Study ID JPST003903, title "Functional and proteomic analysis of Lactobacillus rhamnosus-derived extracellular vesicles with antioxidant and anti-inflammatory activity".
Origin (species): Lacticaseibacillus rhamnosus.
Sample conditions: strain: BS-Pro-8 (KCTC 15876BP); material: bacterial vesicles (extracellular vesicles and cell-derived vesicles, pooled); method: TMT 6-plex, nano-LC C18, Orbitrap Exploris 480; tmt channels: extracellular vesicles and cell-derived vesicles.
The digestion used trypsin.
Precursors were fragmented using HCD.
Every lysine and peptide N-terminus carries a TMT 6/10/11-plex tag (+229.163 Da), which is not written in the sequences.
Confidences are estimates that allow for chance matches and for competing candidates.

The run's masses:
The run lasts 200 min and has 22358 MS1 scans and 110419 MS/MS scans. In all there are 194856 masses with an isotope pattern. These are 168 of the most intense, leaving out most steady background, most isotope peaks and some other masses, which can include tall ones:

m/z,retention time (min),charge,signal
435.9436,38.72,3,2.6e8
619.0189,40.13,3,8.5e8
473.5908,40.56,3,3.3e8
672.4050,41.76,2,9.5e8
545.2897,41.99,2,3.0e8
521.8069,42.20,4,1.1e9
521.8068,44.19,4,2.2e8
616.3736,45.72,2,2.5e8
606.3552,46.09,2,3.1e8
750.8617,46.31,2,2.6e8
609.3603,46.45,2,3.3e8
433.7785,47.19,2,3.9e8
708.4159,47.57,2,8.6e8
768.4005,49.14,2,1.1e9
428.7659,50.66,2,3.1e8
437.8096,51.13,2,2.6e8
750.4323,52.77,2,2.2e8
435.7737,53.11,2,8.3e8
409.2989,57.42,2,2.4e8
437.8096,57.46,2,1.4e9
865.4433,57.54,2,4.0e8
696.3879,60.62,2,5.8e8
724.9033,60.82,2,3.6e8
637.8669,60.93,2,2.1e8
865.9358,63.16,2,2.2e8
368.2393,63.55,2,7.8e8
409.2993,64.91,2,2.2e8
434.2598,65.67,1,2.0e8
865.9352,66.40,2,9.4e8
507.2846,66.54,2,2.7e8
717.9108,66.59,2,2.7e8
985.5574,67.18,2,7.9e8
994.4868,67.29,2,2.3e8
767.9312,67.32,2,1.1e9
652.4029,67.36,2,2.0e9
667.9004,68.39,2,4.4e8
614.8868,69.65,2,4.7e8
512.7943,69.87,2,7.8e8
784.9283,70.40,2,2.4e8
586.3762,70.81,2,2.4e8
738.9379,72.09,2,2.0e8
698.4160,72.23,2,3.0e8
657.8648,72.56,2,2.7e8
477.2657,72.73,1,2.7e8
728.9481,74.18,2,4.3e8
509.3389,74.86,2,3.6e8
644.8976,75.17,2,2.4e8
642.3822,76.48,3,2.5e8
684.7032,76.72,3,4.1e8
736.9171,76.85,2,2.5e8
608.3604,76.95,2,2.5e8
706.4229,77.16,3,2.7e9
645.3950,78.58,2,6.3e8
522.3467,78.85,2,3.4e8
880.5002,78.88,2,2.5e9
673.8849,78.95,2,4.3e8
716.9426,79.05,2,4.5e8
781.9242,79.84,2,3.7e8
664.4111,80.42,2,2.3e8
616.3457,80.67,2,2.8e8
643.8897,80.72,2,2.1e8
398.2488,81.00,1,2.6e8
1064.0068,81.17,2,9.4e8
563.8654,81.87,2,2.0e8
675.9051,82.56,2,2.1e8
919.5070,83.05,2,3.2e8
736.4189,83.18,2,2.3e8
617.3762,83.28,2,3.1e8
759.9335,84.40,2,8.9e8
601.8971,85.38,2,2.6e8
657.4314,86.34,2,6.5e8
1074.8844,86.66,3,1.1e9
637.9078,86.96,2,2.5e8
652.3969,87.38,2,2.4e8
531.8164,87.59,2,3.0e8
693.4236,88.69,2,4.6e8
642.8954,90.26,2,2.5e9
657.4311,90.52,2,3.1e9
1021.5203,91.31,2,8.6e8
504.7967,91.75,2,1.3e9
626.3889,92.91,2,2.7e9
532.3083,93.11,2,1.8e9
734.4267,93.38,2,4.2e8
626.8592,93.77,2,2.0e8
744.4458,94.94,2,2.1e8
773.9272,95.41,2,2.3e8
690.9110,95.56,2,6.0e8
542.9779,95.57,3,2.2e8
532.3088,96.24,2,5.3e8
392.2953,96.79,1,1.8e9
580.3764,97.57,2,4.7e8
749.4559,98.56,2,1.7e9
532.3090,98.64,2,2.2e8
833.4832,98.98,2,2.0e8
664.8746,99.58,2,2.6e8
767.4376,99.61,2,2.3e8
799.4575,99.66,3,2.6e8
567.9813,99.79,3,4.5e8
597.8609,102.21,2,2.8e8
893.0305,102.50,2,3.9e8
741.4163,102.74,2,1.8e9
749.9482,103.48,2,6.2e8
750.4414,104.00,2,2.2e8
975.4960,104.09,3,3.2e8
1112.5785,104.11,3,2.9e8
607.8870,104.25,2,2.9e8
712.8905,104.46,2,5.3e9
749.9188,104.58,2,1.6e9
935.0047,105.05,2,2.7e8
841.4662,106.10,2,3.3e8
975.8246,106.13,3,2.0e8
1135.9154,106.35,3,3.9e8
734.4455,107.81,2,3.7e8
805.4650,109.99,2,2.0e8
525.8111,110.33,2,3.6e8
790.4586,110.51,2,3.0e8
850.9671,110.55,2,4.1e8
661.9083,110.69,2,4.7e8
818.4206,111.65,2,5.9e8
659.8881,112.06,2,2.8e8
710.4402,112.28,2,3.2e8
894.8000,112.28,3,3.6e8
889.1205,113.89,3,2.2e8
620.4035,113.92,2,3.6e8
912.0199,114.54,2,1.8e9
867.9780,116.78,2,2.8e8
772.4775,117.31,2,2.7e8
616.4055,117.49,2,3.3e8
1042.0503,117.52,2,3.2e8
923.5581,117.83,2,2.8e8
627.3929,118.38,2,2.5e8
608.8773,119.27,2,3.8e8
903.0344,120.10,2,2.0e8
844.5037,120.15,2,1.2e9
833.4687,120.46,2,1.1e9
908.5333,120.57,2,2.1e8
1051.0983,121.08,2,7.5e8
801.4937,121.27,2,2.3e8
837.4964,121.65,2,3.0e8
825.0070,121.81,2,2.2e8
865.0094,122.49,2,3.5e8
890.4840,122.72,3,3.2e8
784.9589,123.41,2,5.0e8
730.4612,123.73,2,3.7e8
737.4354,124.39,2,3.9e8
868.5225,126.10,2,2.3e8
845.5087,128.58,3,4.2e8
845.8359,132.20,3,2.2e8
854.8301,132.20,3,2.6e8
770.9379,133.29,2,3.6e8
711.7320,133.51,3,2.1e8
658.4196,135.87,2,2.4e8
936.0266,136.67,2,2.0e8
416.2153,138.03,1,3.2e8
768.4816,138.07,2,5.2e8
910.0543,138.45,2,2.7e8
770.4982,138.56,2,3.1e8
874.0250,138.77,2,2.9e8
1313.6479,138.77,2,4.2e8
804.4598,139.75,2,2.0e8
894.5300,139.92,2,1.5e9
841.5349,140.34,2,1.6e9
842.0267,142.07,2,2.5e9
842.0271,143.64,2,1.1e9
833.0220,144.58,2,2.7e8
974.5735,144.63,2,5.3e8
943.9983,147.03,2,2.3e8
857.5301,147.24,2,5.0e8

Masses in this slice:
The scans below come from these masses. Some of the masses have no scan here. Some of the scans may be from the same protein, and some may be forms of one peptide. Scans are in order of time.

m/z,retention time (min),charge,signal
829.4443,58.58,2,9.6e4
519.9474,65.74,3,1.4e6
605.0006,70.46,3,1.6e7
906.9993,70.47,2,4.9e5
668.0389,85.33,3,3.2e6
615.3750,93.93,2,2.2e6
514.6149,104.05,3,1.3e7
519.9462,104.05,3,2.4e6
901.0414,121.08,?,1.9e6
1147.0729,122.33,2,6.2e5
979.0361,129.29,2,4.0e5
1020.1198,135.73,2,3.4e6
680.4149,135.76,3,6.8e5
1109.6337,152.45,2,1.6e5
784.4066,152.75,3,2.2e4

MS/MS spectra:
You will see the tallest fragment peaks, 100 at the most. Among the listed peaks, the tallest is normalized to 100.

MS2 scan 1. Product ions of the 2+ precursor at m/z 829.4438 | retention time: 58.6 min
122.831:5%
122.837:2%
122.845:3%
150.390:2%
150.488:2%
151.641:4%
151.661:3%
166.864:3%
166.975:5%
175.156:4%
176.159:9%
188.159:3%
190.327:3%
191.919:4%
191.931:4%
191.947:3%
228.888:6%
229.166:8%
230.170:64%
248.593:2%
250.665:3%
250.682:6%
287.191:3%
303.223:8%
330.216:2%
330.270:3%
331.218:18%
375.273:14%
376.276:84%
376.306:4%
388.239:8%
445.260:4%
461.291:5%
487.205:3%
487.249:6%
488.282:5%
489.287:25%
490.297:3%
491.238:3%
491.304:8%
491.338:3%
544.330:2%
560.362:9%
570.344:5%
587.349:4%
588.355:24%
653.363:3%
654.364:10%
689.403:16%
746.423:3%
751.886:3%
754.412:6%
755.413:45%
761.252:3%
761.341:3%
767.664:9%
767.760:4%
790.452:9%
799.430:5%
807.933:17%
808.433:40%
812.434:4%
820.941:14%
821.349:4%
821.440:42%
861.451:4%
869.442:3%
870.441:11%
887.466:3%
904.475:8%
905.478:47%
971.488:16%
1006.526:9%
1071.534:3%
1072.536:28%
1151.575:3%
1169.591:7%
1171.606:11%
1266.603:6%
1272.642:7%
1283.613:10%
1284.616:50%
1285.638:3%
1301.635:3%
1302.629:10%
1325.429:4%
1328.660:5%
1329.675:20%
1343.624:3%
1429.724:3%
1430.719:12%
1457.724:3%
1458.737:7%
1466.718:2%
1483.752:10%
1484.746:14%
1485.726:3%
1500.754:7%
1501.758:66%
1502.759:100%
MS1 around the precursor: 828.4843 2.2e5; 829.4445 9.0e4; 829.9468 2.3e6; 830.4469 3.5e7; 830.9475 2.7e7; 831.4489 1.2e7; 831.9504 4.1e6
Best hit: unassigned

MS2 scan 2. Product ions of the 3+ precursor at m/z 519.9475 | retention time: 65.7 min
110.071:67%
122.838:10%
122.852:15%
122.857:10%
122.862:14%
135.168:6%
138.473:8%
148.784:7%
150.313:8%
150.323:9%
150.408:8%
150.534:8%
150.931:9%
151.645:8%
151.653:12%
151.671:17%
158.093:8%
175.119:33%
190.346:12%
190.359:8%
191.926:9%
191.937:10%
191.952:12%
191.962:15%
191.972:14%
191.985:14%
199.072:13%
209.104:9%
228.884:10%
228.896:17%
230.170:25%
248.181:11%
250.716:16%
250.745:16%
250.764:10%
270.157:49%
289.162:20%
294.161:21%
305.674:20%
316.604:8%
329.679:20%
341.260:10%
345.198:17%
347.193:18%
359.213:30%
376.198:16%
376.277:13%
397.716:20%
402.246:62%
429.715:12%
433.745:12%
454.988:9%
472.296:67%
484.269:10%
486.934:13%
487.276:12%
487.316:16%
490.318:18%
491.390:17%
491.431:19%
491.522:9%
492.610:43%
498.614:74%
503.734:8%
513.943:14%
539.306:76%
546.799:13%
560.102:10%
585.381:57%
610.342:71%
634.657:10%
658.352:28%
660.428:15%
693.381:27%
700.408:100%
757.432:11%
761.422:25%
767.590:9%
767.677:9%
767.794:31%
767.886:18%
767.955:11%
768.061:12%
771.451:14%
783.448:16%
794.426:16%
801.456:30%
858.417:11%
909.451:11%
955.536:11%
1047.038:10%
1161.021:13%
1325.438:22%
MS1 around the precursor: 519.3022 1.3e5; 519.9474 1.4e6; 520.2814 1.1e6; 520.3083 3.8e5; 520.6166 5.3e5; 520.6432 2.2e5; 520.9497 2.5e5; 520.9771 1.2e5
Best hit: ELLDTM(ox)AHLNR, very high
Peak identities: [(175.119, "y1"), (289.162, "y2"), (402.246, "y3"), (539.306, "y4"), (270.157, "y4²⁺"), (610.342, "y5"), (305.674, "y5²⁺"), (429.715, "y7²⁺"), (359.213, "b1"), (472.296, "b2"), (585.381, "b3"), (700.408, "b4"), (801.456, "b5"), (158.093, "y1-NH3"), (693.381, "y6-CH4SO"), (794.426, "y7-CH4SO"), (397.716, "y7-CH4SO²⁺"), (909.451, "y8-CH4SO"), (783.448, "b5-H2O"), (955.536, "b7-CH4SO"), (498.614, "prec-CH4SO³⁺"), (513.943, "prec-H2O³⁺"), (209.104, "int AH"), (110.071, "imm. H"), (230.170, "cleaved tag")]

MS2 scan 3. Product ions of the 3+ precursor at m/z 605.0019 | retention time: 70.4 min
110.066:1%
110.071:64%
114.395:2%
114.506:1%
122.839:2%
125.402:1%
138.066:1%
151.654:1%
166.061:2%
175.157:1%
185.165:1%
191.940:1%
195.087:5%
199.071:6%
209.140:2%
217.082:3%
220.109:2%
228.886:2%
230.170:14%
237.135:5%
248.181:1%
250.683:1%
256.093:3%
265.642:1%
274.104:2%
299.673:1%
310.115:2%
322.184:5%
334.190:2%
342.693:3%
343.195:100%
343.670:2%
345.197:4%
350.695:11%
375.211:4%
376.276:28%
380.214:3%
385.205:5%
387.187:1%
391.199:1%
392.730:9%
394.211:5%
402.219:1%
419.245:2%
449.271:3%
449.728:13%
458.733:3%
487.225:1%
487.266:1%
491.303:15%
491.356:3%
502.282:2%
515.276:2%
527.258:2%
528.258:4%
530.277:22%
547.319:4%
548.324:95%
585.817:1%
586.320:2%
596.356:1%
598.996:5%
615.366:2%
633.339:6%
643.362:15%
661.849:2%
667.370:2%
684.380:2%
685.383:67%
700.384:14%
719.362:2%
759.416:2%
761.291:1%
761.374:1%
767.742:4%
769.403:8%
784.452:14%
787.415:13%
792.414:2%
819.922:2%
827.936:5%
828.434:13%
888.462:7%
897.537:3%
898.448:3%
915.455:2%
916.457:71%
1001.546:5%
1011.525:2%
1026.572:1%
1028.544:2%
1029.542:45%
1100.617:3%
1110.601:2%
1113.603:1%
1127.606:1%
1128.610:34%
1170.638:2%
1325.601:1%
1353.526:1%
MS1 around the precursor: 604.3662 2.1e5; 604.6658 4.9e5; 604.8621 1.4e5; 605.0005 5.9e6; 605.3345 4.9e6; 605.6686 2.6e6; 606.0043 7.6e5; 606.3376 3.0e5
Best hit: DGQIGSELVHGDK, very high
Peak identities: [(376.276, "y1"), (491.303, "y2"), (548.324, "y3"), (685.383, "y4"), (343.195, "y4²⁺"), (784.452, "y5"), (392.730, "y5²⁺"), (897.537, "y6"), (449.271, "y6²⁺"), (1026.572, "y7"), (1113.603, "y8"), (1170.638, "y9"), (585.817, "y9²⁺"), (345.197, "b1"), (402.219, "b2"), (530.277, "b3"), (643.362, "b4"), (700.384, "b5"), (787.415, "b6"), (916.457, "b7"), (1029.542, "b8"), (1128.610, "b9"), (633.339, "b10²⁺"), (661.849, "b11²⁺"), (719.362, "b12²⁺"), (667.370, "y4-H2O"), (334.190, "y4-H2O²⁺"), (769.403, "b6-H2O"), (898.448, "b7-H2O"), (1011.525, "b8-H2O"), (1110.601, "b9-H2O"), (502.282, "a3"), (615.366, "a4"), (759.416, "a6"), (888.462, "a7"), (1001.546, "a8"), (1100.617, "a9"), (598.996, "prec-H2O³⁺"), (195.087, "int HG"), (199.071, "int SE-H2O"), (209.140, "int VH-CO"), (217.082, "int SE"), (237.135, "int VH"), (256.093, "int GSE-H2O"), (274.104, "int GSE"), (310.115, "int HGD"), (387.187, "int IGSE"), (110.071, "imm. H"), (230.170, "cleaved tag"), (586.320, "y9²⁺ isotope")]

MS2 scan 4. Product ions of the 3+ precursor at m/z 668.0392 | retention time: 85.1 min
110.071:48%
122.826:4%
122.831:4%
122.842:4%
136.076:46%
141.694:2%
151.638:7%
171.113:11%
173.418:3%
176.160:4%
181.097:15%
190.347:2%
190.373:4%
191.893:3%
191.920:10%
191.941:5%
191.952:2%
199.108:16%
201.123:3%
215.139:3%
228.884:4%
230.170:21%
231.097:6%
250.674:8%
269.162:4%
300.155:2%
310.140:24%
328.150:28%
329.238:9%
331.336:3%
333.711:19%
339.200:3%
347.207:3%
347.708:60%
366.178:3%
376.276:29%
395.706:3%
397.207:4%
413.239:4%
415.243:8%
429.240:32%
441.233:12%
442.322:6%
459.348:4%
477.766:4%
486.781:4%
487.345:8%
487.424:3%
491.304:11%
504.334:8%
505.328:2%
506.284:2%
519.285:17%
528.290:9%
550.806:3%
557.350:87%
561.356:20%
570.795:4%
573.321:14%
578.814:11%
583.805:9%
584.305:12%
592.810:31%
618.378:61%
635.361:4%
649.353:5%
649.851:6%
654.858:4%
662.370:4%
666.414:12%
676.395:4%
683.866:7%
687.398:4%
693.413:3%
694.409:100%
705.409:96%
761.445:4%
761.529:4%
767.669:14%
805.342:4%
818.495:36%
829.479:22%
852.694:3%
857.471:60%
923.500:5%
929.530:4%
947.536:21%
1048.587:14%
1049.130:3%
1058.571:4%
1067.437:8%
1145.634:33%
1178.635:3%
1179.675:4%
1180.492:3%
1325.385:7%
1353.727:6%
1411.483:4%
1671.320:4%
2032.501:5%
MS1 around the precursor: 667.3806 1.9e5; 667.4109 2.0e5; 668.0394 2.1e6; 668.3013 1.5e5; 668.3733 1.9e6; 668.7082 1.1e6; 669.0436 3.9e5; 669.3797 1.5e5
Best hit: VLDHYPTELSGGQK, very high
Peak identities: [(376.276, "y1"), (504.334, "y2"), (561.356, "y3"), (618.378, "y4"), (705.409, "y5"), (818.495, "y6"), (947.536, "y7"), (1048.587, "y8"), (1145.634, "y9"), (573.321, "y9²⁺"), (654.858, "y10²⁺"), (329.238, "b1"), (442.322, "b2"), (557.350, "b3"), (694.409, "b4"), (347.708, "b4²⁺"), (857.471, "b5"), (429.240, "b5²⁺"), (477.766, "b6²⁺"), (528.290, "b7²⁺"), (592.810, "b8²⁺"), (649.353, "b9²⁺"), (687.398, "y5-H2O"), (929.530, "y7-H2O"), (676.395, "b4-H2O"), (519.285, "b7-H2O²⁺"), (583.805, "b8-H2O²⁺"), (683.866, "b10-H2O²⁺"), (666.414, "a4"), (829.479, "a5"), (171.113, "int PT-CO"), (181.097, "int PT-H2O"), (199.108, "int PT"), (201.123, "int LS"), (231.097, "int TE"), (310.140, "int PTE-H2O"), (328.150, "int PTE"), (366.178, "int LDH"), (441.233, "int PTEL"), (110.071, "imm. H"), (136.076, "imm. Y"), (230.170, "cleaved tag"), (584.305, "b8-H2O²⁺ isotope"), (649.851, "b9²⁺ isotope")]

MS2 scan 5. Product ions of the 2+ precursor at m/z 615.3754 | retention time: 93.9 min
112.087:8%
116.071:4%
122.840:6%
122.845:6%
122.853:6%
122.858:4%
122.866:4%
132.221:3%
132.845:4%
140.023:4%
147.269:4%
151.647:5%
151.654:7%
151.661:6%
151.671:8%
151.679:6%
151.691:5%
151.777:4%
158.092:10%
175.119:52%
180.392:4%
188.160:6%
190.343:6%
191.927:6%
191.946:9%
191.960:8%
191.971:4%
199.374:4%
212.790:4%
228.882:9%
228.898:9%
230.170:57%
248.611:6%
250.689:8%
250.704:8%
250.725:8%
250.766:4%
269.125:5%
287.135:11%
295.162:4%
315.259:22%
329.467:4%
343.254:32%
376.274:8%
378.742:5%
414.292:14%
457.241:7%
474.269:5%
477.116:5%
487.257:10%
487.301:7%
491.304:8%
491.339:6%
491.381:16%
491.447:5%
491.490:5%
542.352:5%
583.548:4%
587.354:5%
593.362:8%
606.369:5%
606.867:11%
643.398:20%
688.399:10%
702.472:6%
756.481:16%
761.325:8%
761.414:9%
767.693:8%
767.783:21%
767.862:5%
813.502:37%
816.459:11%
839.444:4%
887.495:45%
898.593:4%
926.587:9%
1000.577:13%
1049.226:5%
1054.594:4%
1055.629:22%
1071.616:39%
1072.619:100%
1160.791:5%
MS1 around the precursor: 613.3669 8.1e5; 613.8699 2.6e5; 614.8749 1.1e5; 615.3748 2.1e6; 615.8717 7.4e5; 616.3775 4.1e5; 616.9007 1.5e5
Best hit: IAQTLGIER, very high
Peak identities: [(175.119, "y1"), (474.269, "y4"), (587.354, "y5"), (688.399, "y6"), (816.459, "y7"), (887.495, "y8"), (343.254, "b1"), (414.292, "b2"), (542.352, "b3"), (643.398, "b4"), (756.481, "b5"), (813.502, "b6"), (926.587, "b7"), (1055.629, "b8"), (158.092, "y1-NH3"), (287.135, "y2-NH3"), (457.241, "y4-NH3"), (315.259, "a1"), (898.593, "a7"), (606.369, "prec-H2O²⁺"), (606.867, "prec-NH3²⁺"), (112.087, "imm. R-NH3"), (230.170, "cleaved tag")]

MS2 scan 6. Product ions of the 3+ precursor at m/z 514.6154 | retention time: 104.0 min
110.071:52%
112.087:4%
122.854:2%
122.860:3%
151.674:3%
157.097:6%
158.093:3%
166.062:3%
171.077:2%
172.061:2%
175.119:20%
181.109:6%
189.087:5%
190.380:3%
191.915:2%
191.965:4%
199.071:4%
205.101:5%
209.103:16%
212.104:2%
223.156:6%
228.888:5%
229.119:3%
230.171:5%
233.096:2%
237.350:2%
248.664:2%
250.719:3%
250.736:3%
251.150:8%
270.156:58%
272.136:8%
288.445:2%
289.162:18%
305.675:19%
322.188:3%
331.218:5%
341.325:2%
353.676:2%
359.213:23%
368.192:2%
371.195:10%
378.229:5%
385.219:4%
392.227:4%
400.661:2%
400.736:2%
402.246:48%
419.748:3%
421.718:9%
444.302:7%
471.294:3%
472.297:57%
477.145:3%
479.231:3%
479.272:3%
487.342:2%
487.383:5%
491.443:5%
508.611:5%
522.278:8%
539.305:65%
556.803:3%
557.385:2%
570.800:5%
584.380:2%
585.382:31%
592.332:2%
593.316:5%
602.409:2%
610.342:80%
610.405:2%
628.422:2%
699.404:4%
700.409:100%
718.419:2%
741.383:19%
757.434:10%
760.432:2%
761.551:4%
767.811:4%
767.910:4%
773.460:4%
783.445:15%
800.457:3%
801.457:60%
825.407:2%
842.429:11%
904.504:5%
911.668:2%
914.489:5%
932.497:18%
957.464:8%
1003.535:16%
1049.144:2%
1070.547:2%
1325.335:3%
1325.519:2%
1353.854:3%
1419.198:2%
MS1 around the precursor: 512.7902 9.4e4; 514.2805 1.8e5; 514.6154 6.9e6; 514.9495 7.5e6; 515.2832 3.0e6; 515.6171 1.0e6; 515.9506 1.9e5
Against scan 2, this peptide measures about 16.00 Da lighter. Shared peaks include scan 2's b5, y1, y2, y3, y4, y4²⁺, y5 and y5²⁺. Shifted by that mass, divided by the ion's charge: scan 2's y7²⁺ to 421.718.
Best hit: ELLDTMAHLNR, very high
Peak identities: [(175.119, "y1"), (289.162, "y2"), (402.246, "y3"), (539.305, "y4"), (270.156, "y4²⁺"), (610.342, "y5"), (305.675, "y5²⁺"), (741.383, "y6"), (371.195, "y6²⁺"), (842.429, "y7"), (421.718, "y7²⁺"), (957.464, "y8"), (479.231, "y8²⁺"), (1070.547, "y9"), (359.213, "b1"), (472.297, "b2"), (585.382, "b3"), (700.409, "b4"), (801.457, "b5"), (932.497, "b6"), (1003.535, "b7"), (570.800, "b8²⁺"), (158.093, "y1-NH3"), (272.136, "y2-NH3"), (385.219, "y3-NH3"), (522.278, "y4-NH3"), (593.316, "y5-NH3"), (825.407, "y7-NH3"), (783.445, "b5-H2O"), (914.489, "b6-H2O"), (331.218, "a1"), (444.302, "a2"), (557.385, "a3"), (773.460, "a5"), (904.504, "a6"), (508.611, "prec-H2O³⁺"), (181.109, "int AH-CO"), (205.101, "int TM-CO"), (209.103, "int AH"), (223.156, "int HL-CO"), (229.119, "int LD"), (233.096, "int TM"), (251.150, "int HL"), (322.188, "int AHL"), (110.071, "imm. H"), (112.087, "imm. R-NH3"), (230.171, "cleaved tag")]

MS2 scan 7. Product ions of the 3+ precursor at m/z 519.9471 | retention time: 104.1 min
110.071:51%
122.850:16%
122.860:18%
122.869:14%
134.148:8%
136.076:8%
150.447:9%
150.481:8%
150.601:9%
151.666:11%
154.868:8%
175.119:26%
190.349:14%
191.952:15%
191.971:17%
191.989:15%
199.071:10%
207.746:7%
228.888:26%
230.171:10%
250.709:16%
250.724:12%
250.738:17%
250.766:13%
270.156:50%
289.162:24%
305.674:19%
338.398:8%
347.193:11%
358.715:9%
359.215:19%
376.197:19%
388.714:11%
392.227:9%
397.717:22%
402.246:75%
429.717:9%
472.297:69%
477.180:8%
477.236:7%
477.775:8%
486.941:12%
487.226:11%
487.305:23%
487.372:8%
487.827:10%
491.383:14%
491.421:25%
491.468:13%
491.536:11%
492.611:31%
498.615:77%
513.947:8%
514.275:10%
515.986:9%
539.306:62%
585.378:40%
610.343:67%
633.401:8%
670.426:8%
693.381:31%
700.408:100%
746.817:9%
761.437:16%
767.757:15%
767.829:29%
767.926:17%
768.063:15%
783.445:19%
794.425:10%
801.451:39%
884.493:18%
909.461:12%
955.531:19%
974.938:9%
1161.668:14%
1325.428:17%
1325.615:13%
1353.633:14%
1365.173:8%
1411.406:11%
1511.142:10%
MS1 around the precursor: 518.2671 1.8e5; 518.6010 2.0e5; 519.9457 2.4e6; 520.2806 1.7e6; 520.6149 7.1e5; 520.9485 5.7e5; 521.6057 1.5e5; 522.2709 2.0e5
Same precursor as scan 2, but 38 min later. The peaks in common include scan 2's y1, y2, y3, y4, y4²⁺, y5, y5²⁺ and y7²⁺.
Best hit: ELLDTM(ox)AHLNR, very high
Peak identities: [(175.119, "y1"), (289.162, "y2"), (402.246, "y3"), (539.306, "y4"), (270.156, "y4²⁺"), (610.343, "y5"), (305.674, "y5²⁺"), (429.717, "y7²⁺"), (487.226, "y8²⁺"), (359.215, "b1"), (472.297, "b2"), (585.378, "b3"), (700.408, "b4"), (801.451, "b5"), (693.381, "y6-CH4SO"), (794.425, "y7-CH4SO"), (397.717, "y7-CH4SO²⁺"), (783.445, "b5-H2O"), (884.493, "b6-CH4SO"), (955.531, "b7-CH4SO"), (498.615, "prec-CH4SO³⁺"), (513.947, "prec-H2O³⁺"), (514.275, "prec-NH3³⁺"), (110.071, "imm. H"), (230.171, "cleaved tag")]

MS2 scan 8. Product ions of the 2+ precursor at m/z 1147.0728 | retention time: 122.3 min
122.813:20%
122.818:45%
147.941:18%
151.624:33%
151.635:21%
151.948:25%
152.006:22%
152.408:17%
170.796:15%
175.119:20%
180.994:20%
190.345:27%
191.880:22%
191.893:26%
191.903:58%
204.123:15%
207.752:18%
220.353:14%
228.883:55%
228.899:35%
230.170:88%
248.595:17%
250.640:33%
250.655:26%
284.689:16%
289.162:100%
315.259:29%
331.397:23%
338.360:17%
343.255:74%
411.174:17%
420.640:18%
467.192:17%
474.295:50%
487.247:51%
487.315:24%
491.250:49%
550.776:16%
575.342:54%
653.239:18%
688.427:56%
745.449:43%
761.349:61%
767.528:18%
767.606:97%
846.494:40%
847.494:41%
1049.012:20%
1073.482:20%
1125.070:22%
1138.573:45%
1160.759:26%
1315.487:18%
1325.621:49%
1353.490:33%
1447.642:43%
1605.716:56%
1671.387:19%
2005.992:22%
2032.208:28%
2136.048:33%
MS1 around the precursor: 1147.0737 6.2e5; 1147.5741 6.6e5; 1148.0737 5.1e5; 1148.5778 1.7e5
Best hit: LMTIGTPYNLEESNPDNR, very high
Peak identities: [(175.119, "y1"), (289.162, "y2"), (1073.482, "y9"), (1447.642, "y12"), (1605.716, "y14"), (343.255, "b1"), (474.295, "b2"), (575.342, "b3"), (688.427, "b4"), (745.449, "b5"), (846.494, "b6"), (315.259, "a1"), (230.170, "cleaved tag"), (847.494, "b6 isotope")]

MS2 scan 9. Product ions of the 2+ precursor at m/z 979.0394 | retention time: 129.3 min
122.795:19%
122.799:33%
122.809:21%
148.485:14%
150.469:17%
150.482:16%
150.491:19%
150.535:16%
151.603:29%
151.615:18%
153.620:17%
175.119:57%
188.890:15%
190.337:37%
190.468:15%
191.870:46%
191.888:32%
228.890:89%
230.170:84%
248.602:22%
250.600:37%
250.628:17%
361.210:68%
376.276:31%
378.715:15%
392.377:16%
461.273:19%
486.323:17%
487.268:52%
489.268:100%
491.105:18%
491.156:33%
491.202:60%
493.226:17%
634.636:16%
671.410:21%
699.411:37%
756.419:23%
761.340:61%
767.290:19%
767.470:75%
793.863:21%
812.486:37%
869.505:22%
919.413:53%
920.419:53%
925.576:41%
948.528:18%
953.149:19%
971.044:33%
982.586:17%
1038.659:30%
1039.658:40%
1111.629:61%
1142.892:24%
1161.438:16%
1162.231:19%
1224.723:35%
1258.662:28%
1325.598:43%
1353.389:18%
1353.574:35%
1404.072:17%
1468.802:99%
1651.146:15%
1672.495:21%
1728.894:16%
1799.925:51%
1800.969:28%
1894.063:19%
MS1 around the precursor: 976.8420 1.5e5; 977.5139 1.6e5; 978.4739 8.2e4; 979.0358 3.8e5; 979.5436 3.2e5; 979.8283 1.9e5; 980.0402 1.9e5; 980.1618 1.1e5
Best hit: MQPIILIPGSSATEDR, high
Peak identities: [(175.119, "y1"), (919.413, "y9"), (1258.662, "y12"), (1468.802, "y14"), (361.210, "b1"), (489.268, "b2"), (699.411, "b4"), (812.486, "b5"), (925.576, "b6"), (1038.659, "b7"), (461.273, "a2"), (671.410, "a4"), (230.170, "cleaved tag"), (920.419, "y9 isotope")]

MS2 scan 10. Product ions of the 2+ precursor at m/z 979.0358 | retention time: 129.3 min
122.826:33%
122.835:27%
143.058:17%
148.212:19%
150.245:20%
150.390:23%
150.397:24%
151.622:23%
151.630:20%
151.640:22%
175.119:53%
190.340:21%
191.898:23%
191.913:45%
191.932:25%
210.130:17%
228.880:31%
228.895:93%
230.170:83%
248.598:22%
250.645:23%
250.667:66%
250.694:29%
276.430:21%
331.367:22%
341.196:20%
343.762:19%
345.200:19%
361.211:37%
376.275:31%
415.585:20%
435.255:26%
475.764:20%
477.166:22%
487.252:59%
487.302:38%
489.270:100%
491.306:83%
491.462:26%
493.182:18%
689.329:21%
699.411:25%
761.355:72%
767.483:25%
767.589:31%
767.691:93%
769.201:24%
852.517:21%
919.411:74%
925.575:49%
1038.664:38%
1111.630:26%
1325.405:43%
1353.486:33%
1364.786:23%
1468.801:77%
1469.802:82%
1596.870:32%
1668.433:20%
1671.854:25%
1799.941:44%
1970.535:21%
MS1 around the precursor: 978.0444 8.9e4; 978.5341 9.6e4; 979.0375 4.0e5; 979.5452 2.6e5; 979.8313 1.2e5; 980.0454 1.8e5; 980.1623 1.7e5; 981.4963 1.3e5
Same precursor as scan 9 and at about the same time. Recurring here: scan 9's b1, b2, b4, b6, b7, y1, y9 and y14.
Best hit: MQPIILIPGSSATEDR, high
Peak identities: [(175.119, "y1"), (919.411, "y9"), (1468.801, "y14"), (1596.870, "y15"), (361.211, "b1"), (489.270, "b2"), (699.411, "b4"), (925.575, "b6"), (1038.664, "b7"), (230.170, "cleaved tag"), (1469.802, "y14 isotope")]

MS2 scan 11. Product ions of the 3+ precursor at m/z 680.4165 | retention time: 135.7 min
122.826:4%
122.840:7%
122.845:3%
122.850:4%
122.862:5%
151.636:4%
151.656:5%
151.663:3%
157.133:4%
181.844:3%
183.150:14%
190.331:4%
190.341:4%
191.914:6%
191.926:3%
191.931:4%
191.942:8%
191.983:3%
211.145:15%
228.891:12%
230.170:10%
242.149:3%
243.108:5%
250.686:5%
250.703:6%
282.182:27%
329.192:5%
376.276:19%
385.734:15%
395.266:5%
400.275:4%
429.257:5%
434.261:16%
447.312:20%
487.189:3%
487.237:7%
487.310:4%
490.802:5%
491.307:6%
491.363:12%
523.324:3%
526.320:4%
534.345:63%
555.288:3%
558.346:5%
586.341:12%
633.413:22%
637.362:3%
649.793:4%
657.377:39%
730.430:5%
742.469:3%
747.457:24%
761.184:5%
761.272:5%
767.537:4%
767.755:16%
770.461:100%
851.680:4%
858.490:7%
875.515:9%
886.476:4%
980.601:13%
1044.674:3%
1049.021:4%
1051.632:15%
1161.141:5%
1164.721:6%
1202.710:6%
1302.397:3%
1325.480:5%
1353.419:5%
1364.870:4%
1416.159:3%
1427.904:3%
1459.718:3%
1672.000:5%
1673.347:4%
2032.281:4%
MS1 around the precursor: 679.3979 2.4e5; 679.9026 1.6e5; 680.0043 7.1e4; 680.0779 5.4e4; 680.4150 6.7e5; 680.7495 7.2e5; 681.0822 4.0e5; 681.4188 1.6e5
Best hit: ENIALPLALQNVSAK, very high
Peak identities: [(376.276, "y1"), (447.312, "y2"), (534.345, "y3"), (633.413, "y4"), (747.457, "y5"), (875.515, "y6"), (586.341, "b3"), (657.377, "b4"), (770.461, "b5"), (980.601, "b7"), (1051.632, "b8"), (1164.721, "b9"), (730.430, "y5-NH3"), (858.490, "y6-NH3"), (429.257, "y6-H2O²⁺"), (558.346, "a3"), (742.469, "a5"), (183.150, "int LP-CO"), (211.145, "int LP"), (242.149, "int LQ"), (243.108, "int QN"), (282.182, "int ALP"), (395.266, "int IALP"), (523.324, "int PLALQ"), (230.170, "cleaved tag")]

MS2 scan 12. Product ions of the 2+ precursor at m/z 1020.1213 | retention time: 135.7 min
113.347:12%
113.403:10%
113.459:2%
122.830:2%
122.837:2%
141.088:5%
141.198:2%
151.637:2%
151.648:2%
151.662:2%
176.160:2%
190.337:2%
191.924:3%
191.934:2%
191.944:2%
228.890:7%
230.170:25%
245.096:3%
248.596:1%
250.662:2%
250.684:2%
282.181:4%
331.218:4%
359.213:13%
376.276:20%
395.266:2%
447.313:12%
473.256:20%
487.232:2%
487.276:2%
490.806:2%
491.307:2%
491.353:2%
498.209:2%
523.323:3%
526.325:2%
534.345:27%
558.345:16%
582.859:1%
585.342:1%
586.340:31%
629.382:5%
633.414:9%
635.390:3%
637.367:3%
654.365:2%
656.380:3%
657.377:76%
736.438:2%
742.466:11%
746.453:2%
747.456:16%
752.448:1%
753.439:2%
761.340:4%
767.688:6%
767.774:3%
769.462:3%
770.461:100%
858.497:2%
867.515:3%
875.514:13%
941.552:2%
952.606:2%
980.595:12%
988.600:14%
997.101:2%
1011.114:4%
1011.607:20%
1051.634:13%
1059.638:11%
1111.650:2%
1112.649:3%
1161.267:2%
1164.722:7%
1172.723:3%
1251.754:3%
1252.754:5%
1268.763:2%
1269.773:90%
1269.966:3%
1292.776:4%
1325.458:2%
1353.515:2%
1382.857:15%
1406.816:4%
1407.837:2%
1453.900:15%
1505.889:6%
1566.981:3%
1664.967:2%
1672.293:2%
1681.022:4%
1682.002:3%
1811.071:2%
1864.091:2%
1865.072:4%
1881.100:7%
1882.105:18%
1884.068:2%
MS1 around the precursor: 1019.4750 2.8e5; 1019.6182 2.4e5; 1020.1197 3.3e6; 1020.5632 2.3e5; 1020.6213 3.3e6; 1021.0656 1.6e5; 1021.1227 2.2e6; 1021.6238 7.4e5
Same neutral mass as scan 11, in a different charge state and at about the same time. Shared peaks include scan 11's b8, b9, y1, y2, y3, y4, y5 and y6.
Best hit: ENIALPLALQNVSAK, very high
Peak identities: [(376.276, "y1"), (447.313, "y2"), (534.345, "y3"), (633.414, "y4"), (747.456, "y5"), (875.514, "y6"), (988.600, "y7"), (1059.638, "y8"), (1172.723, "y9"), (1269.773, "y10"), (635.390, "y10²⁺"), (1382.857, "y11"), (1453.900, "y12"), (1566.981, "y13"), (1681.022, "y14"), (359.213, "b1"), (473.256, "b2"), (586.340, "b3"), (657.377, "b4"), (770.461, "b5"), (867.515, "b6"), (980.595, "b7"), (1051.634, "b8"), (1164.722, "b9"), (1292.776, "b10"), (1406.816, "b11"), (1505.889, "b12"), (1251.754, "y10-H2O"), (1252.754, "y10-NH3"), (752.448, "b5-H2O"), (753.439, "b5-NH3"), (331.218, "a1"), (558.345, "a3"), (629.382, "a4"), (742.466, "a5"), (952.606, "a7"), (1011.114, "prec-H2O²⁺"), (1011.607, "prec-NH3²⁺"), (282.181, "int ALP"), (395.266, "int IALP"), (523.323, "int PLALQ"), (637.367, "int PLALQN"), (230.170, "cleaved tag")]

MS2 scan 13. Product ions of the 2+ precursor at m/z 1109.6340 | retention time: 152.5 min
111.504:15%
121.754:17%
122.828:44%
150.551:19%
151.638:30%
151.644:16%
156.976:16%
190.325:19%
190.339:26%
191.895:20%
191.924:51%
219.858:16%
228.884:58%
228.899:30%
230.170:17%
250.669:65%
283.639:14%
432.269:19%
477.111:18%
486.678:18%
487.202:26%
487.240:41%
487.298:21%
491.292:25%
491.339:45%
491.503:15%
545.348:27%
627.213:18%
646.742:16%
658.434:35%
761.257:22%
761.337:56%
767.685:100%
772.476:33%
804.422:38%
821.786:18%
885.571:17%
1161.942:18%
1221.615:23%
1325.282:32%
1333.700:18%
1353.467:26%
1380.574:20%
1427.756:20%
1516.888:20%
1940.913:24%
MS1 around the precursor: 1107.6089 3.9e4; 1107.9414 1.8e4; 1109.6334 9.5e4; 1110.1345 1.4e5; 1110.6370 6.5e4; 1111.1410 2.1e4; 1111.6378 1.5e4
Best hit: TTLLNILSTLDTPTSGSVR, high
Peak identities: [(804.422, "y8"), (1333.700, "y13"), (432.269, "b2"), (545.348, "b3"), (658.434, "b4"), (772.476, "b5"), (885.571, "b6"), (230.170, "cleaved tag")]

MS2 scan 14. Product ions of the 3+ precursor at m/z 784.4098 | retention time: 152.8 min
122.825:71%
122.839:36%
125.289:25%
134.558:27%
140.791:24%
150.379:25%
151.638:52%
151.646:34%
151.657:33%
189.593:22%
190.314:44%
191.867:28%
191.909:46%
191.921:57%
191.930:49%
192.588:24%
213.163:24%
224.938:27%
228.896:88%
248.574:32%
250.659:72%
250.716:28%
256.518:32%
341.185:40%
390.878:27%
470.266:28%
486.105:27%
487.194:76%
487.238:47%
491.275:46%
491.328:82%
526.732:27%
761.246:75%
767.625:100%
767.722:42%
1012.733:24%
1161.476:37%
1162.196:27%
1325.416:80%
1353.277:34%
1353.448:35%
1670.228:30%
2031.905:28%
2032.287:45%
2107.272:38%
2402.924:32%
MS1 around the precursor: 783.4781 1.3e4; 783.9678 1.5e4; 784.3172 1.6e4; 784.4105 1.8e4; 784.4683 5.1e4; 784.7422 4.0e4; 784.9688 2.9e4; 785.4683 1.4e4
Best hit: none found

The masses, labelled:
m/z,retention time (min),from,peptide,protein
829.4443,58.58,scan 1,unassigned,-
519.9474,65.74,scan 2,ELLDTM(ox)AHLNR,ABC transporter ATP-binding protein (A0A508YUJ8)
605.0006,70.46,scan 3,DGQIGSELVHGDK,ABC transporter ATP-binding protein (A0A508YUJ8)
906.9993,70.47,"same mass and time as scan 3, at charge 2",DGQIGSELVHGDK,ABC transporter ATP-binding protein (A0A508YUJ8)
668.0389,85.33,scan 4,VLDHYPTELSGGQK,ABC transporter ATP-binding protein (A0A508YUJ8)
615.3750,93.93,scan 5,IAQTLGIER,ABC transporter ATP-binding protein (A0A508YUJ8)
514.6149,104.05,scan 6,ELLDTMAHLNR,ABC transporter ATP-binding protein (A0A508YUJ8)
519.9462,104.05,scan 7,ELLDTM(ox)AHLNR,ABC transporter ATP-binding protein (A0A508YUJ8)
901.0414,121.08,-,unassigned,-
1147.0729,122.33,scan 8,LMTIGTPYNLEESNPDNR,Acyltransferase (A0A0D6U7E1)
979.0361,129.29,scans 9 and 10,MQPIILIPGSSATEDR,Acyltransferase (A0A0D6U7E1)
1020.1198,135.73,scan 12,ENIALPLALQNVSAK,ABC transporter ATP-binding protein (A0A508YUJ8)
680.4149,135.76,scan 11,ENIALPLALQNVSAK,ABC transporter ATP-binding protein (A0A508YUJ8)
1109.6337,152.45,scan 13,TTLLNILSTLDTPTSGSVR,ABC transporter ATP-binding protein (A0A508YUJ8)
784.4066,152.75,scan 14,unassigned,-

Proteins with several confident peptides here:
- Scans 2, 3, 4, 5, 6, 7, 11, 12 and 13: 6 peptides of ABC transporter ATP-binding protein (E6L36_04820, A0A508YUJ8). These scans cover residues 51-69, 108-122, 131-153, 185-195 and 222-234 of its 252 residues.
- Scans 8, 9 and 10: 2 peptides of Acyltransferase (BWR10_01530, A0A0D6U7E1). These scans cover residues 44-59 and 169-186 of its 300 residues.